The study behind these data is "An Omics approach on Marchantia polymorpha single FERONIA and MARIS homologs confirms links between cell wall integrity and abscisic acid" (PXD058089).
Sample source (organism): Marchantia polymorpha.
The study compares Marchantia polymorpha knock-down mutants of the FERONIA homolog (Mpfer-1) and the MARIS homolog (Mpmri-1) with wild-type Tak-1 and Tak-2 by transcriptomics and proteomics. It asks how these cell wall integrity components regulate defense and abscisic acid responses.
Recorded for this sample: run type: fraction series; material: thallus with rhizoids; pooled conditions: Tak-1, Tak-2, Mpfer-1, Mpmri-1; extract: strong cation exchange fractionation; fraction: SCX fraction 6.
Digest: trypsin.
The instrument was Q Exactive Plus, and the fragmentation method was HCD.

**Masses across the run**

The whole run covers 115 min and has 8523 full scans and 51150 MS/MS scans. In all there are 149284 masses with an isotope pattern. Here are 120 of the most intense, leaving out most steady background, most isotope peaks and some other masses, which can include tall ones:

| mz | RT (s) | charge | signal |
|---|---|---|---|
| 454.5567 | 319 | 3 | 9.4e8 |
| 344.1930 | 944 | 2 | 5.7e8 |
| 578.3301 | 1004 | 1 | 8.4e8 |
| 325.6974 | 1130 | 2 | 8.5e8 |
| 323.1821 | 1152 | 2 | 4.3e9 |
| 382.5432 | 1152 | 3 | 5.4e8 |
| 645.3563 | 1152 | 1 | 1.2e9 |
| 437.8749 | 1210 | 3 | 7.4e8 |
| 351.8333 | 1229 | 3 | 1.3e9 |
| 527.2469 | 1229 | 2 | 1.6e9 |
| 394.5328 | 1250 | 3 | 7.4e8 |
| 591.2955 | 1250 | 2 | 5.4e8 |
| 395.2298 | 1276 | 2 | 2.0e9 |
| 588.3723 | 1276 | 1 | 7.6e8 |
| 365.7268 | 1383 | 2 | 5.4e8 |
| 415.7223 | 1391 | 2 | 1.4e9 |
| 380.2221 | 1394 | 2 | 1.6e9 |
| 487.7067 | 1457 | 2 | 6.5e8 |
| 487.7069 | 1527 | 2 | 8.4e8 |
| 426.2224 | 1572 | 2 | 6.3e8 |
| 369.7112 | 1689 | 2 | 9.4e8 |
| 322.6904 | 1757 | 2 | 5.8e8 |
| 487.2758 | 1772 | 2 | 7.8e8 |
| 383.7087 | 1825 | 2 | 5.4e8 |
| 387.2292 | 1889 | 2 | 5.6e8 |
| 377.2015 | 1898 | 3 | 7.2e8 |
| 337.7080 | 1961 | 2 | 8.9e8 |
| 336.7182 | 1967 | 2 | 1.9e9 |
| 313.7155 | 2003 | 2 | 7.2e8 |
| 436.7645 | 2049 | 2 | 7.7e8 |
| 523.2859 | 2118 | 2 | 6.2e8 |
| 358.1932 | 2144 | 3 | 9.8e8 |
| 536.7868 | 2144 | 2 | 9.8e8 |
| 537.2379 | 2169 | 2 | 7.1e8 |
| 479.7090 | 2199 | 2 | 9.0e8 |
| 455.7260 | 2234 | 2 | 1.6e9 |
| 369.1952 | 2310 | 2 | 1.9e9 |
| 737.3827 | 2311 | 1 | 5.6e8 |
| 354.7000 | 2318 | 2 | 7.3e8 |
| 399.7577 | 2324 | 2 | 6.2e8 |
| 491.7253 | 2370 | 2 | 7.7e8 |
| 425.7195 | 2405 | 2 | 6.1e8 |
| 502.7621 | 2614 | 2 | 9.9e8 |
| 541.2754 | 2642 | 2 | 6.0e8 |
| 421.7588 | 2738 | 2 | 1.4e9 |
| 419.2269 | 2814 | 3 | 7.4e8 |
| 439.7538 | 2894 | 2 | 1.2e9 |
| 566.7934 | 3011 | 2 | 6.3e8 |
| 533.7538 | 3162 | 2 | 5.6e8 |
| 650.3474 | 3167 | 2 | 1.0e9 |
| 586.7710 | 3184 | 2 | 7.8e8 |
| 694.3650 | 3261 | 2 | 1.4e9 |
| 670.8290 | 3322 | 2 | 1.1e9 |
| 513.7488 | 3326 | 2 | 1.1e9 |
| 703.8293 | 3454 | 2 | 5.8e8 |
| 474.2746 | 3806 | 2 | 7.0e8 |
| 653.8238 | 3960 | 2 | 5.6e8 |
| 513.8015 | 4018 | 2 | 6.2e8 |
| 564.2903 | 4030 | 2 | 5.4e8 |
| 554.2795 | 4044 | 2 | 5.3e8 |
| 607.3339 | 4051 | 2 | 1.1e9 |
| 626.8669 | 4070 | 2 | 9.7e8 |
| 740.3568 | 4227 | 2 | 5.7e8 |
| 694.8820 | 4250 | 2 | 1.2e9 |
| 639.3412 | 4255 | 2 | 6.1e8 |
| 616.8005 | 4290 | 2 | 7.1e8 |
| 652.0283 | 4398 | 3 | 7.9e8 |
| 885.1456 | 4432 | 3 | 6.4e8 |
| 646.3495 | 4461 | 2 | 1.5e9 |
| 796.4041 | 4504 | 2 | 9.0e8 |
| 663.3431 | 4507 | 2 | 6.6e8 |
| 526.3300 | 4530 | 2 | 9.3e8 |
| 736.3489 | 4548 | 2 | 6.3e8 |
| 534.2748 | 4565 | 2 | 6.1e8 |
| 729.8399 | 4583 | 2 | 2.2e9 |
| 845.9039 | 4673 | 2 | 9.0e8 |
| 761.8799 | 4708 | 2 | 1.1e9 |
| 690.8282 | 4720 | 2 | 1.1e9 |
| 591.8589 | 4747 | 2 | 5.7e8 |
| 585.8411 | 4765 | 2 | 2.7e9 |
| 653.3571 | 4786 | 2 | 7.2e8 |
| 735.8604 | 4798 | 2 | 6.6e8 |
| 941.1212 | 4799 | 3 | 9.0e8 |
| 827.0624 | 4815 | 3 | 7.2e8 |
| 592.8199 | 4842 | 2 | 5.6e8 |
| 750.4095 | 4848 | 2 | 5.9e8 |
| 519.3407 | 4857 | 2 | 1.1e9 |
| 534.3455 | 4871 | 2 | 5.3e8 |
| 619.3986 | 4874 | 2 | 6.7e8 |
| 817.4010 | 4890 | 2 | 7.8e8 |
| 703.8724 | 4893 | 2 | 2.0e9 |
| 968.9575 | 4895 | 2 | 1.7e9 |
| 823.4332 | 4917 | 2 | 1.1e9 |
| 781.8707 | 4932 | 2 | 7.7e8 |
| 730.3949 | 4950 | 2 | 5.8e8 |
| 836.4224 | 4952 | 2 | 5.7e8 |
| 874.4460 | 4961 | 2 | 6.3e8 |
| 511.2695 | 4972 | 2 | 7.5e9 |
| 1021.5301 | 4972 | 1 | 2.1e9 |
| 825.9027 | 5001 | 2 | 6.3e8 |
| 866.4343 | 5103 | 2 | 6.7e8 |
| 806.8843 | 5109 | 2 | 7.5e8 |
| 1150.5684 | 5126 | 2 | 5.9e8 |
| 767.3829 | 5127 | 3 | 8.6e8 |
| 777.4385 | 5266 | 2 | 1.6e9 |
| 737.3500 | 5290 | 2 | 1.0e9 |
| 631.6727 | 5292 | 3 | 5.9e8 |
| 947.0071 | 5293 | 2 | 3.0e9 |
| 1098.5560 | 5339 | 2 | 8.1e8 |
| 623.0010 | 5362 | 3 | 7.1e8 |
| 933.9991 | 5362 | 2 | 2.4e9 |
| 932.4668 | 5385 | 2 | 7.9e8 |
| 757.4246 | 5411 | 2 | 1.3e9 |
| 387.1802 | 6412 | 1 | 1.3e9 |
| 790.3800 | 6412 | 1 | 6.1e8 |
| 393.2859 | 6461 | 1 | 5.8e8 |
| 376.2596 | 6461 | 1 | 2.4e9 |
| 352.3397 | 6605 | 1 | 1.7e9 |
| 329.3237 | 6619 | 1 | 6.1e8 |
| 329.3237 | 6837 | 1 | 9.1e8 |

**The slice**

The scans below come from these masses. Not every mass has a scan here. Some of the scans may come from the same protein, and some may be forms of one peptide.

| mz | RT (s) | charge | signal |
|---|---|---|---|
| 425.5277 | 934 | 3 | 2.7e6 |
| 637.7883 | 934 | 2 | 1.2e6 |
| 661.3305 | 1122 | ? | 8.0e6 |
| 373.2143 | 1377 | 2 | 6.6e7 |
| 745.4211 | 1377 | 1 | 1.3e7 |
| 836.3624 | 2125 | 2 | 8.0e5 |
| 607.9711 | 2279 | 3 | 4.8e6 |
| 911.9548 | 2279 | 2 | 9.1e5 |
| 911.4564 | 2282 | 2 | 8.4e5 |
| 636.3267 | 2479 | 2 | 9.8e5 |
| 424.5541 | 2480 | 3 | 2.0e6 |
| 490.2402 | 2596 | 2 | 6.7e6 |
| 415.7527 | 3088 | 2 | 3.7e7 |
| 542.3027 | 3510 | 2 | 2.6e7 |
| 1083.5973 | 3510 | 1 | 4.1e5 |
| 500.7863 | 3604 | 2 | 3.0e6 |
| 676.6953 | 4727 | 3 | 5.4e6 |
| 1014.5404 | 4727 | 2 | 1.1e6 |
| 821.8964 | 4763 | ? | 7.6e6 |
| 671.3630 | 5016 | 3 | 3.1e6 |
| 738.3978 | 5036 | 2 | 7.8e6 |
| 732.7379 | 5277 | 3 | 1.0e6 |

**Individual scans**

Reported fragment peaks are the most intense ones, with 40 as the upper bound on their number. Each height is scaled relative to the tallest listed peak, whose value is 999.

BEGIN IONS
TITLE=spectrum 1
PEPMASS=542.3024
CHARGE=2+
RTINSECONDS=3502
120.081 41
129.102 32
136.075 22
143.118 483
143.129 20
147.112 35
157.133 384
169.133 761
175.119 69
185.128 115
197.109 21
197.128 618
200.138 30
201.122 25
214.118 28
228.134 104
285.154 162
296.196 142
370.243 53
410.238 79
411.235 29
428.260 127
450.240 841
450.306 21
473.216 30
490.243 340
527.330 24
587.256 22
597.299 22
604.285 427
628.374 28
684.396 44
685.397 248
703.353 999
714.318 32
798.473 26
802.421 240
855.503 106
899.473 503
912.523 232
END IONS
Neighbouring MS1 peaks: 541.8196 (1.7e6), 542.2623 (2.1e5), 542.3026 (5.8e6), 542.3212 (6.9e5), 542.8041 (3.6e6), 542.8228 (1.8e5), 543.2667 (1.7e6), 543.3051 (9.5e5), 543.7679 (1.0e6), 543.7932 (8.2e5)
Peptide call: AIPVVNPSMR, 0.99
Source protein: PPIase cyclophilin-type domain-containing protein (AXG93_2884s1190, A0A176WNB5)
Marked peaks: 703.35 is y(6), 450.24 is y(8)²⁺, 169.13 is internal PV-CO, 197.13 is internal PV, 899.47 is y(8), 604.29 is y(5), 157.13 is a(2), 490.24 is y(4), 802.42 is y(7), 296.20 is internal PVV, 185.13 is b(2), 410.24 is internal PVVN, 175.12 is y(1), 473.22 is y(4)-NH3, 214.12 is internal VN, 587.26 is y(5)-NH3

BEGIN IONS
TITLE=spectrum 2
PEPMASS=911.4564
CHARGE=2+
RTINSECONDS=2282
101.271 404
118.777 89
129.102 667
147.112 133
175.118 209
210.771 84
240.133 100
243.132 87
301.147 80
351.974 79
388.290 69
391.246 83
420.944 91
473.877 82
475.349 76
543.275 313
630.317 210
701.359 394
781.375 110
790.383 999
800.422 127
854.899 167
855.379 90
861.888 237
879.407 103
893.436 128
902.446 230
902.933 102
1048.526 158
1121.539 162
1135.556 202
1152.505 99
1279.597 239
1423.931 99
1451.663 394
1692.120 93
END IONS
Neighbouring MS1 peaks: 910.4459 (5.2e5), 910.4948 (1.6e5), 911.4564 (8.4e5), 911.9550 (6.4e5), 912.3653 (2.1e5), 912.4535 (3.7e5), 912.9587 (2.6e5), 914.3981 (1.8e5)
Peptide call: LEKGDGSSFTVASGGGPQK, 0.99
Source protein: PPIase cyclophilin-type domain-containing protein (AXG93_2884s1190, A0A176WNB5)
Marked peaks: 790.38 is y(17)²⁺, 129.10 is y(1)-H2O, 1451.66 is y(16), 701.36 is y(8), 543.28 is b(5), 1279.60 is b(13), 902.45 is parent-H2O²⁺, 630.32 is y(7), 1135.56 is y(12), 854.90 is y(18)²⁺, 1121.54 is b(11), 1048.53 is y(11), 147.11 is y(1), 800.42 is y(9), 781.38 is y(17)-H2O²⁺, 902.93 is parent-NH3²⁺, 243.13 is b(2), 301.15 is internal KGD

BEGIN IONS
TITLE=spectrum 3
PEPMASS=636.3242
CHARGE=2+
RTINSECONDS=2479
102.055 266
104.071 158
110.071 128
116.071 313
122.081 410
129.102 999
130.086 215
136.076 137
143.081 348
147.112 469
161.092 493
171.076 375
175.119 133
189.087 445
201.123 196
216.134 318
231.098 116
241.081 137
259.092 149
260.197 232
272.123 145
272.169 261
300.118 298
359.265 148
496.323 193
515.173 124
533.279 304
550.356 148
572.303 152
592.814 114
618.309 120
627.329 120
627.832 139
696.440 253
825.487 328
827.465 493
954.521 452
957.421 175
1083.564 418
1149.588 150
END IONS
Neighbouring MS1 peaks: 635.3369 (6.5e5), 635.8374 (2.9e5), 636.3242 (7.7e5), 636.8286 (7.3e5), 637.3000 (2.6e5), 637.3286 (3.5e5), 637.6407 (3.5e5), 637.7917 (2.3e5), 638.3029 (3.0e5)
Peptide call: STEEESLHVLK, 0.90
Source protein: Methyltransferase small domain-containing protein (AXG93_2415s1430, A0A176VW92)
Marked peaks: 129.10 is y(1)-H2O, 161.09 is a(2), 147.11 is y(1), 954.52 is y(8), 189.09 is b(2), 1083.56 is y(9), 171.08 is b(2)-H2O, 825.49 is y(7), 533.28 is y(9)-H2O²⁺, 300.12 is b(3)-H2O, 102.06 is imm. E, 696.44 is y(6), 260.20 is y(2), 130.09 is y(1)-NH3, 201.12 is internal SL, 496.32 is y(4), 259.09 is internal EE, 359.27 is y(3), 627.83 is parent-H2O²⁺ isotope, 241.08 is internal EE-H2O, 110.07 is imm. H, 627.33 is parent-H2O²⁺, 231.10 is internal TE, 592.81 is y(10)²⁺

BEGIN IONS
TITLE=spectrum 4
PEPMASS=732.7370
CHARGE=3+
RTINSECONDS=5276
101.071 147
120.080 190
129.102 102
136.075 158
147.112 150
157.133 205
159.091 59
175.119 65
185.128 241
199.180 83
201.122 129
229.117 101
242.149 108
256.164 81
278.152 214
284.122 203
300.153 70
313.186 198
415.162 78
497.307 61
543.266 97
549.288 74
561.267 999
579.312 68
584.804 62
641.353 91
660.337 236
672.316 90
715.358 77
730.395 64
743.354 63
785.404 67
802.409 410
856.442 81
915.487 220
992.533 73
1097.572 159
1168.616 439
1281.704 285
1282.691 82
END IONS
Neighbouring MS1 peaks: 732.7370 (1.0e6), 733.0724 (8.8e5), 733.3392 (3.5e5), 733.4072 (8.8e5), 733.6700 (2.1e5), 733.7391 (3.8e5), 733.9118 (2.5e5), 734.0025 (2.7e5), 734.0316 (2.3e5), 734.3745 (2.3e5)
Peptide call: ALQLALEDKDAILAAVPADMK, 0.99
Source protein: PPIase cyclophilin-type domain-containing protein (AXG93_2884s1190, A0A176WNB5)
Marked peaks: 561.27 is y(5), 1168.62 is b(11), 802.41 is y(8), 1281.70 is b(12), 185.13 is b(2), 660.34 is y(6), 915.49 is y(9), 278.15 is y(2), 157.13 is a(2), 284.12 is internal PAD, 313.19 is b(3), 1097.57 is b(10), 147.11 is y(1), 101.07 is imm. Q, 242.15 is internal LQ, 129.10 is y(1)-H2O, 641.35 is b(12)²⁺, 256.16 is internal LAA, 415.16 is internal PADM, 549.29 is b(10)²⁺, 300.15 is internal DAI, 584.80 is b(11)²⁺, 497.31 is b(5)

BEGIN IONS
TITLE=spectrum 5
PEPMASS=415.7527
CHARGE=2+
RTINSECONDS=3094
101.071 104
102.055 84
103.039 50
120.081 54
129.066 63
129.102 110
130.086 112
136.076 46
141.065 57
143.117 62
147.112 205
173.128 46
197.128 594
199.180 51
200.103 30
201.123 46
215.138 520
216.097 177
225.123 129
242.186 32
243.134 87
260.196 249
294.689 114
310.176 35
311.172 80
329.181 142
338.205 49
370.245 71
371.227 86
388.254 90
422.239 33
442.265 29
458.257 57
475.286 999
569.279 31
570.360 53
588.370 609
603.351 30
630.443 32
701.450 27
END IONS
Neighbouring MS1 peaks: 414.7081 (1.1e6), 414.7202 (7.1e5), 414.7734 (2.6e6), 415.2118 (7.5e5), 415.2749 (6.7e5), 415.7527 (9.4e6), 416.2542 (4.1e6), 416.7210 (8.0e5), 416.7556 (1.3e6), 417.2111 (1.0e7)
Peptide call: ELLSQLK, 0.98
Source protein: PPIase cyclophilin-type domain-containing protein (AXG93_2884s1190, A0A176WNB5)
Marked peaks: 475.29 is y(4), 588.37 is y(5), 215.14 is a(2), 260.20 is y(2), 147.11 is y(1), 216.10 is internal SQ, 329.18 is internal LSQ, 225.12 is b(2)-H2O, 294.69 is y(5)²⁺, 130.09 is y(1)-NH3, 129.10 is y(1)-H2O, 101.07 is imm. Q, 388.25 is y(3), 243.13 is b(2), 371.23 is y(3)-NH3, 102.06 is a(1), 311.17 is internal LSQ-H2O, 370.25 is y(3)-H2O, 458.26 is y(4)-NH3, 570.36 is y(5)-H2O, 338.21 is b(3)-H2O, 201.12 is internal LS, 173.13 is internal LS-CO, 242.19 is y(2)-H2O, 442.27 is internal LLSQ, 701.45 is y(6)

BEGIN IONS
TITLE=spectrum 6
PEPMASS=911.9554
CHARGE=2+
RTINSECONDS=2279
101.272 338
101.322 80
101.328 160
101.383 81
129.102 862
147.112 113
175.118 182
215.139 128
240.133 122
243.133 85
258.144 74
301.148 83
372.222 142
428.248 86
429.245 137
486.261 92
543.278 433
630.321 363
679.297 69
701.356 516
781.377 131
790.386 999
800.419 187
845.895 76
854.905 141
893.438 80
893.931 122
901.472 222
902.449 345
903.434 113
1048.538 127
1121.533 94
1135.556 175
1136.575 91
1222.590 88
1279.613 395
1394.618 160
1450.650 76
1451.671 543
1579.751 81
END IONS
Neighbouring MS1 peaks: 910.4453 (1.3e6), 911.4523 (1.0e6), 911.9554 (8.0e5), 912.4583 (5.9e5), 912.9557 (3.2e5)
Peptide call: LEKGDGSSFTVASGGGPQK as its M+1 isotope, 0.99
Source protein: PPIase cyclophilin-type domain-containing protein (AXG93_2884s1190, A0A176WNB5)
Marked peaks: 790.39 is y(17)²⁺, 129.10 is y(1)-H2O, 1451.67 is y(16), 701.36 is y(8), 543.28 is b(5), 1279.61 is b(13), 630.32 is y(7), 902.45 is parent-H2O²⁺, 901.47 is y(10), 800.42 is y(9), 1135.56 is y(12), 372.22 is y(3), 854.91 is y(18)²⁺, 429.25 is y(4), 781.38 is y(17)-H2O²⁺, 215.14 is a(2), 1048.54 is y(11), 147.11 is y(1), 1121.53 is b(11), 486.26 is y(5), 1222.59 is y(13), 428.25 is b(4), 243.13 is b(2), 301.15 is internal KGD, 1579.75 is y(17), 845.90 is y(18)-H2O²⁺, 258.14 is y(2)-NH3

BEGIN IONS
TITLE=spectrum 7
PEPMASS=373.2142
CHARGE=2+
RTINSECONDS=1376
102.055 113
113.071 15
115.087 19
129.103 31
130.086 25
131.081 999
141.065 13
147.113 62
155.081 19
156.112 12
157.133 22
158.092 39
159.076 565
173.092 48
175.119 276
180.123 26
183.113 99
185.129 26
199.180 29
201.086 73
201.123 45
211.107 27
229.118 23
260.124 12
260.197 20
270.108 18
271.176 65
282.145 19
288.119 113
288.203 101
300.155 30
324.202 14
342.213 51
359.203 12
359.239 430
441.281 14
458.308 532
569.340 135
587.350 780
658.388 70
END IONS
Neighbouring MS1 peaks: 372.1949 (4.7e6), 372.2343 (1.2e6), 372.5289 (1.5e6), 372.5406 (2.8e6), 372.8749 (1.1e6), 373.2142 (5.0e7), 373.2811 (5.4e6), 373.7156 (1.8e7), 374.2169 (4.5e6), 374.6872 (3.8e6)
Peptide call: SAEVALR, 0.99
Source protein: PPIase cyclophilin-type domain-containing protein (AXG93_2884s1190, A0A176WNB5)
Marked peaks: 131.08 is a(2), 587.35 is y(5), 159.08 is b(2), 458.31 is y(4), 359.24 is y(3), 175.12 is y(1), 569.34 is y(5)-H2O, 102.06 is imm. E, 288.12 is b(3), 288.20 is y(2), 201.09 is internal AE, 658.39 is y(6), 271.18 is y(2)-NH3, 342.21 is y(3)-NH3, 173.09 is internal AE-CO, 201.12 is internal EV-CO, 158.09 is y(1)-NH3, 300.16 is internal AEV, 211.11 is internal EV-H2O, 185.13 is internal AL, 229.12 is internal EV, 157.13 is internal AL-CO, 282.15 is internal AEV-H2O, 270.11 is b(3)-H2O, 441.28 is y(4)-NH3, 141.07 is b(2)-H2O, 260.12 is a(3)

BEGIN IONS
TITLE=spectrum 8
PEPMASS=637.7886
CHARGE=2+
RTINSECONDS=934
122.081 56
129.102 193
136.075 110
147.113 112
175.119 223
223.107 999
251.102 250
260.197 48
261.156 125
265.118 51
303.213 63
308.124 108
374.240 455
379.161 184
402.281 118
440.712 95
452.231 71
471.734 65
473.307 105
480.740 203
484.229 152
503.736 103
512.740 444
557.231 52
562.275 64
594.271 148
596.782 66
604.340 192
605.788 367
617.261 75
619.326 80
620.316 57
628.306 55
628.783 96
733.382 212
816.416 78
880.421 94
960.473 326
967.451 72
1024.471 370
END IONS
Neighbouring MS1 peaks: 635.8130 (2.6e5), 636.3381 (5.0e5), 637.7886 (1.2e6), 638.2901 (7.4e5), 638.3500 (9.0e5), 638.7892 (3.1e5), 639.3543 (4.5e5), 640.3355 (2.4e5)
Peptide call: SYGSM[Oxidation]ESDVKR, 0.99
Source protein: PPIase cyclophilin-type domain-containing protein (AXG93_2884s1190, A0A176WNB5)
Marked peaks: 223.11 is a(2), 512.74 is y(9)²⁺, 1024.47 is y(9), 605.79 is parent-CH4SO²⁺, 960.47 is y(9)-CH4SO, 251.10 is b(2), 175.12 is y(1), 733.38 is y(6), 480.74 is y(9)-CH4SO²⁺, 604.34 is y(5), 484.23 is y(8)²⁺, 594.27 is y(10)²⁺, 402.28 is y(3), 136.08 is imm. Y, 308.12 is b(3), 503.74 is y(9)-H2O²⁺, 628.78 is parent-H2O²⁺, 440.71 is y(7)²⁺, 880.42 is y(7), 816.42 is y(7)-CH4SO, 967.45 is y(8), 452.23 is y(8)-CH4SO²⁺, 562.28 is y(10)-CH4SO²⁺, 303.21 is y(2)

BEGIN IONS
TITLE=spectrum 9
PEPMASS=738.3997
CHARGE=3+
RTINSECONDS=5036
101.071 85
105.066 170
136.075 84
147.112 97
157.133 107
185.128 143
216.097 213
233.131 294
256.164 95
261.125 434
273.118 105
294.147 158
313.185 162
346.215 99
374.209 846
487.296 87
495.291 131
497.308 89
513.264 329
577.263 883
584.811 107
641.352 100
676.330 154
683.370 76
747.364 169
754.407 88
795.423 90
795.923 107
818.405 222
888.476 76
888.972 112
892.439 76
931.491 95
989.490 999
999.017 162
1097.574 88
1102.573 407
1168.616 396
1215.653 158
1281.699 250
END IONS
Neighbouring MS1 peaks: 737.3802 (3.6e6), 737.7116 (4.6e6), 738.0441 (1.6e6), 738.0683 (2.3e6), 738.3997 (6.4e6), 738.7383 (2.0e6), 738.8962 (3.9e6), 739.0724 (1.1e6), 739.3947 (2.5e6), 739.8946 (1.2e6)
Peptide call: ALQLALEDKDAILAAVPADM[Oxidation]K as its M+1 isotope, 0.99
Source protein: PPIase cyclophilin-type domain-containing protein (AXG93_2884s1190, A0A176WNB5)
Marked peaks: 577.26 is y(5), 1168.62 is b(11), 513.26 is y(5)-CH4SO, 1281.70 is b(12), 818.41 is y(8), 747.36 is y(7), 313.19 is b(3), 294.15 is y(2), 676.33 is y(6), 185.13 is b(2), 584.81 is b(11)²⁺, 157.13 is a(2), 641.35 is b(12)²⁺, 147.11 is y(1), 931.49 is y(9), 256.16 is internal LAA, 497.31 is b(5), 754.41 is y(8)-CH4SO, 1097.57 is b(10), 101.07 is imm. Q, 683.37 is y(7)-CH4SO

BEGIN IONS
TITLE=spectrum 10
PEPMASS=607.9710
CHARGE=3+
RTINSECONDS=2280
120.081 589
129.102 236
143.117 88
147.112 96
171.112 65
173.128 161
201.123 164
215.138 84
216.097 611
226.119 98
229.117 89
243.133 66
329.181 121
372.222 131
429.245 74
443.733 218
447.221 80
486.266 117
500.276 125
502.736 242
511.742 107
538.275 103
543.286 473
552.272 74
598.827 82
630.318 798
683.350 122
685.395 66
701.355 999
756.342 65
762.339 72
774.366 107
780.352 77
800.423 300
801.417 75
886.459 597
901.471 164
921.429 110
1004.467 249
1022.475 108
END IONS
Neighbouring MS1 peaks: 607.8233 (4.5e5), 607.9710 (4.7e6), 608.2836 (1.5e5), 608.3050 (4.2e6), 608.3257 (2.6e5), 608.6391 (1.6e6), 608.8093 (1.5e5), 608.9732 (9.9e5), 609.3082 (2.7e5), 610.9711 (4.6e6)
The same neutral mass as scan 2, in a different charge state and at about the same time. Shared peaks include that scan's b(2), y(1), y(7), y(8) and y(9).
Peptide call: LEKGDGSSFTVASGGGPQK, 0.99
Source protein: PPIase cyclophilin-type domain-containing protein (AXG93_2884s1190, A0A176WNB5)
Marked peaks: 701.36 is y(8), 630.32 is y(7), 216.10 is internal ASG, 120.08 is imm. F, 800.42 is y(9), 1004.47 is b(10)-H2O, 502.74 is b(10)-H2O²⁺, 129.10 is y(1)-H2O, 901.47 is y(10), 201.12 is internal TV, 173.13 is internal TV-CO, 372.22 is y(3), 683.35 is y(8)-H2O, 486.27 is y(5), 921.43 is b(9), 1022.48 is b(10), 774.37 is b(8), 511.74 is b(10)²⁺, 226.12 is internal PQ, 147.11 is y(1), 143.12 is internal VA-CO, 215.14 is a(2), 429.25 is y(4), 552.27 is b(11)-H2O²⁺, 243.13 is b(2), 171.11 is internal VA

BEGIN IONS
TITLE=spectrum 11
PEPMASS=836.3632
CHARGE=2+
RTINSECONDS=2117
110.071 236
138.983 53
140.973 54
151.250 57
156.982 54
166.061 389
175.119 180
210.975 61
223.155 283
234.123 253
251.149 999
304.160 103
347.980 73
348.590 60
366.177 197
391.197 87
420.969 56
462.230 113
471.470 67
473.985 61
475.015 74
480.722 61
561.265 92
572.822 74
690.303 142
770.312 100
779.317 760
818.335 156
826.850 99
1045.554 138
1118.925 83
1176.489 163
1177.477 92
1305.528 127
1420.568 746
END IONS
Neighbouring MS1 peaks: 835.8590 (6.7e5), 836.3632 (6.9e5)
Peptide call: LHDEDEELEQEER as its M+1 isotope, 0.99
Source protein: Citrate transporter-like domain-containing protein (AXG93_2145s1950, A0A176W0B7)
Marked peaks: 251.15 is b(2), 779.32 is y(12)²⁺, 1420.57 is y(11), 223.16 is a(2), 110.07 is imm. H, 366.18 is b(3), 175.12 is y(1), 1176.49 is y(9), 690.30 is y(5), 1305.53 is y(10), 304.16 is y(2), 770.31 is y(12)-H2O²⁺, 826.85 is parent-H2O²⁺, 561.27 is y(4)

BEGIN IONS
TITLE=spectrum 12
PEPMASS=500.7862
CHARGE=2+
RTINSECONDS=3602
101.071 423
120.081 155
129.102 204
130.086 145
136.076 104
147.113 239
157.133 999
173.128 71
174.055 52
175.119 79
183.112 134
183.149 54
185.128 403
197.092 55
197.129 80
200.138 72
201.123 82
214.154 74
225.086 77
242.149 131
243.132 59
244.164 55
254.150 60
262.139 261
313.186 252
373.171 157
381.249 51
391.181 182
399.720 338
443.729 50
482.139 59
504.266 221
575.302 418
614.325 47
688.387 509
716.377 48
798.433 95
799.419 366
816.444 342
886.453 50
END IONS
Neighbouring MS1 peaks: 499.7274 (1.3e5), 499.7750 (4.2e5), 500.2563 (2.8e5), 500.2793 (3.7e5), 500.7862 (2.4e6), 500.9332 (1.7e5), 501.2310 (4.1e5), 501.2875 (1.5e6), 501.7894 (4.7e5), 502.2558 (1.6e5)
Relative to scan 4, this peptide measures about 1195.63 Da lighter. The peaks in common include scan 4's b(2), b(3) and y(1).
Peptide call: ALQLALEDK, 0.99
Source protein: PPIase cyclophilin-type domain-containing protein (AXG93_2884s1190, A0A176WNB5)
Marked peaks: 157.13 is a(2), 688.39 is y(6), 101.07 is imm. Q, 575.30 is y(5), 185.13 is b(2), 799.42 is y(7)-NH3, 816.44 is y(7), 399.72 is y(7)-H2O²⁺, 262.14 is y(2), 313.19 is b(3), 147.11 is y(1), 504.27 is y(4), 129.10 is y(1)-H2O, 391.18 is y(3), 373.17 is y(3)-H2O, 130.09 is y(1)-NH3, 242.15 is internal LQ, 798.43 is y(7)-H2O, 214.15 is internal LQ-CO, 243.13 is internal LE

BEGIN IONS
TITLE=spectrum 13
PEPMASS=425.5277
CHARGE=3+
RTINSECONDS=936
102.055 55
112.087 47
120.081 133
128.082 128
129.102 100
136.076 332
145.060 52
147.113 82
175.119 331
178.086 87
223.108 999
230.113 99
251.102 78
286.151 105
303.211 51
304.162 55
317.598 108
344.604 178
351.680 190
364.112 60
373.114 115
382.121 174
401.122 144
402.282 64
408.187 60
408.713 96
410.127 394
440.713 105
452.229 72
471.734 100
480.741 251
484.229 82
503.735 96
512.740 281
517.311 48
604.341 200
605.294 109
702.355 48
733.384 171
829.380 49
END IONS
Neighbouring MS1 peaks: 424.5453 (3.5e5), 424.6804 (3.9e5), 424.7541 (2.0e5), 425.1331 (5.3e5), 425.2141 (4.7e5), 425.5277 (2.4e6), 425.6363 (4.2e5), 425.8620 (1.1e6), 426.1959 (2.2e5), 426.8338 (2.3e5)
The same neutral mass as scan 8, at another charge and at about the same time. Recurring here: scan 8's y(1), y(2), y(3), y(5), y(6), y(7)²⁺, y(8)²⁺ and y(9)²⁺.
Peptide call: SYGSM[Oxidation]ESDVKR, 0.99
Source protein: PPIase cyclophilin-type domain-containing protein (AXG93_2884s1190, A0A176WNB5)
Marked peaks: 223.11 is a(2), 136.08 is imm. Y, 175.12 is y(1), 512.74 is y(9)²⁺, 480.74 is y(9)-CH4SO²⁺, 604.34 is y(5), 733.38 is y(6), 440.71 is y(7)²⁺, 408.71 is y(7)-CH4SO²⁺, 503.74 is y(9)-H2O²⁺, 484.23 is y(8)²⁺, 251.10 is b(2), 452.23 is y(8)-CH4SO²⁺, 402.28 is y(3), 102.06 is imm. E, 145.06 is internal GS, 303.21 is y(2), 517.31 is y(4), 112.09 is imm. R-NH3

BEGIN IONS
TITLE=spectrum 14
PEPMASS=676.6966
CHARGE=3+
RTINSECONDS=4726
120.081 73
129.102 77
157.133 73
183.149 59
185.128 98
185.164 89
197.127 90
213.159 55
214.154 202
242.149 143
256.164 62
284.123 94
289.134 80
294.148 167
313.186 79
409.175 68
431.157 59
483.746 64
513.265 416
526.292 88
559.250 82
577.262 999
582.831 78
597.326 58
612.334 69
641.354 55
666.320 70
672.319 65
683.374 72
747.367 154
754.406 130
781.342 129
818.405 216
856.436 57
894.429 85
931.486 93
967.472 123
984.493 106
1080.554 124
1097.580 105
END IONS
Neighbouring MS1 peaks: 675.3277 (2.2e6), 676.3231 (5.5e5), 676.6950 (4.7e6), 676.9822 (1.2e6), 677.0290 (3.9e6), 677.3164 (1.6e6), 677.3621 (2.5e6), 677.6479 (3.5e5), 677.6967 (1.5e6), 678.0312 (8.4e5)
Peptide call: QLALEDKDAILAAVPADM[Oxidation]K, 0.99
Source protein: PPIase cyclophilin-type domain-containing protein (AXG93_2884s1190, A0A176WNB5)
Marked peaks: 577.26 is y(5), 513.27 is y(5)-CH4SO, 818.41 is y(8), 214.15 is a(2), 294.15 is y(2), 747.37 is y(7), 242.15 is b(2), 754.41 is y(8)-CH4SO, 1080.55 is b(10)-NH3, 967.47 is b(9)-NH3, 984.49 is b(9), 1097.58 is b(10), 185.13 is internal LA, 284.12 is internal PAD, 931.49 is y(9), 197.13 is internal VP, 559.25 is y(5)-H2O, 289.13 is y(5)²⁺, 313.19 is b(3), 129.10 is y(1)-H2O, 157.13 is internal LA-CO, 612.33 is y(6)-CH4SO, 409.18 is y(3), 483.75 is b(9)-H2O²⁺, 256.16 is internal LAA, 431.16 is internal PADM[Oxidation], 597.33 is b(11)-NH3²⁺, 641.35 is b(12)²⁺

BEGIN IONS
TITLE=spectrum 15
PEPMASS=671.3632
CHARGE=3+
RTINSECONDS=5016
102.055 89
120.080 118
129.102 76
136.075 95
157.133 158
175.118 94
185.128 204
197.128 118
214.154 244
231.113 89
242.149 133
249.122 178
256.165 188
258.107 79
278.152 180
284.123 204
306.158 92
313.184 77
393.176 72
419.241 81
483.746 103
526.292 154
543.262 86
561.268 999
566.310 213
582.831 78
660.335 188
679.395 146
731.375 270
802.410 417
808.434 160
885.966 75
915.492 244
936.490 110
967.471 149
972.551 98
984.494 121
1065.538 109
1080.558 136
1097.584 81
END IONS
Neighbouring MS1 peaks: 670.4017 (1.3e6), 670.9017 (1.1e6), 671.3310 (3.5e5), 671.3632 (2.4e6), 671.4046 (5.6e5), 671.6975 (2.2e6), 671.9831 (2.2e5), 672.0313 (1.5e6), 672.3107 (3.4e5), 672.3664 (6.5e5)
Compared with scan 14, the neutral mass is about 16.00 Da lighter. Recurring here: that scan's b(2), b(3), b(9) and b(10). Shifted by that mass: scan 14's y(2) to 278.15, y(3) to 393.18, y(5) to 561.27, y(7) to 731.38, y(8) to 802.41.
Peptide call: QLALEDKDAILAAVPADMK, 0.99
Source protein: PPIase cyclophilin-type domain-containing protein (AXG93_2884s1190, A0A176WNB5)
Marked peaks: 561.27 is y(5), 802.41 is y(8), 731.38 is y(7), 915.49 is y(9), 214.15 is a(2), 284.12 is internal PAD, 185.13 is internal LA, 256.17 is internal LAA, 660.34 is y(6), 278.15 is y(2), 157.13 is internal LA-CO, 967.47 is b(9)-NH3, 1080.56 is b(10)-NH3, 242.15 is b(2), 984.49 is b(9), 197.13 is internal VP, 483.75 is b(9)-H2O²⁺, 102.06 is imm. E, 543.26 is y(5)-H2O, 1097.58 is b(10), 313.18 is b(3), 129.10 is y(1)-H2O, 885.97 is y(17)²⁺, 393.18 is y(3)

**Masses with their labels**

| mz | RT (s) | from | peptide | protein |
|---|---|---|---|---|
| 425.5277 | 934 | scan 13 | SYGSM[Oxidation]ESDVKR | PPIase cyclophilin-type domain-containing protein (A0A176WNB5) |
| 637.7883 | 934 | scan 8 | SYGSM[Oxidation]ESDVKR | PPIase cyclophilin-type domain-containing protein (A0A176WNB5) |
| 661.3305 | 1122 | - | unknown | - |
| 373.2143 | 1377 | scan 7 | SAEVALR | PPIase cyclophilin-type domain-containing protein (A0A176WNB5) |
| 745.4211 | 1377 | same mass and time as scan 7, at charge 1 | SAEVALR | PPIase cyclophilin-type domain-containing protein (A0A176WNB5) |
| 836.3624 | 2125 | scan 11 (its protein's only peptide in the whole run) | LHDEDEELEQEER as its M+1 isotope | Citrate transporter-like domain-containing protein (A0A176W0B7) (rests on one peptide) |
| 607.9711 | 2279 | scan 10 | LEKGDGSSFTVASGGGPQK | PPIase cyclophilin-type domain-containing protein (A0A176WNB5) |
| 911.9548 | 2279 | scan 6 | LEKGDGSSFTVASGGGPQK as its M+1 isotope | PPIase cyclophilin-type domain-containing protein (A0A176WNB5) |
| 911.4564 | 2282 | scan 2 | LEKGDGSSFTVASGGGPQK | PPIase cyclophilin-type domain-containing protein (A0A176WNB5) |
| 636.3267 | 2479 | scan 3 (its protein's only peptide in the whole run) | STEEESLHVLK | Methyltransferase small domain-containing protein (A0A176VW92) (rests on one peptide) |
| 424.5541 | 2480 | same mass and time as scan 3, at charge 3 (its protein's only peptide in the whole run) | STEEESLHVLK | Methyltransferase small domain-containing protein (A0A176VW92) (rests on one peptide) |
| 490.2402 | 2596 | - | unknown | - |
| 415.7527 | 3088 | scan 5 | ELLSQLK | PPIase cyclophilin-type domain-containing protein (A0A176WNB5) |
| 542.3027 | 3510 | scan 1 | AIPVVNPSMR | PPIase cyclophilin-type domain-containing protein (A0A176WNB5) |
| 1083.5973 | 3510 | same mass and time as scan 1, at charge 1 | AIPVVNPSMR | PPIase cyclophilin-type domain-containing protein (A0A176WNB5) |
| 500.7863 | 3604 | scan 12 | ALQLALEDK | PPIase cyclophilin-type domain-containing protein (A0A176WNB5) |
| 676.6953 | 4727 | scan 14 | QLALEDKDAILAAVPADM[Oxidation]K | PPIase cyclophilin-type domain-containing protein (A0A176WNB5) |
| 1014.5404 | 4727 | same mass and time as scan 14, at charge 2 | QLALEDKDAILAAVPADM[Oxidation]K | PPIase cyclophilin-type domain-containing protein (A0A176WNB5) |
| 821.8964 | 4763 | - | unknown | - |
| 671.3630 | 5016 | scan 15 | QLALEDKDAILAAVPADMK | PPIase cyclophilin-type domain-containing protein (A0A176WNB5) |
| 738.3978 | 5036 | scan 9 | ALQLALEDKDAILAAVPADM[Oxidation]K as its M+1 isotope | PPIase cyclophilin-type domain-containing protein (A0A176WNB5) |
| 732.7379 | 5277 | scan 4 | ALQLALEDKDAILAAVPADMK | PPIase cyclophilin-type domain-containing protein (A0A176WNB5) |

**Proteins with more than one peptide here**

- Scans 1, 2, 4, 5, 6, 7, 8, 9, 10, 12, 13, 14 and 15: 8 peptides of PPIase cyclophilin-type domain-containing protein (AXG93_2884s1190, A0A176WNB5). These scans cover residues 140-146, 148-157, 177-208, 285-303 and 443-449 of its 473 residues.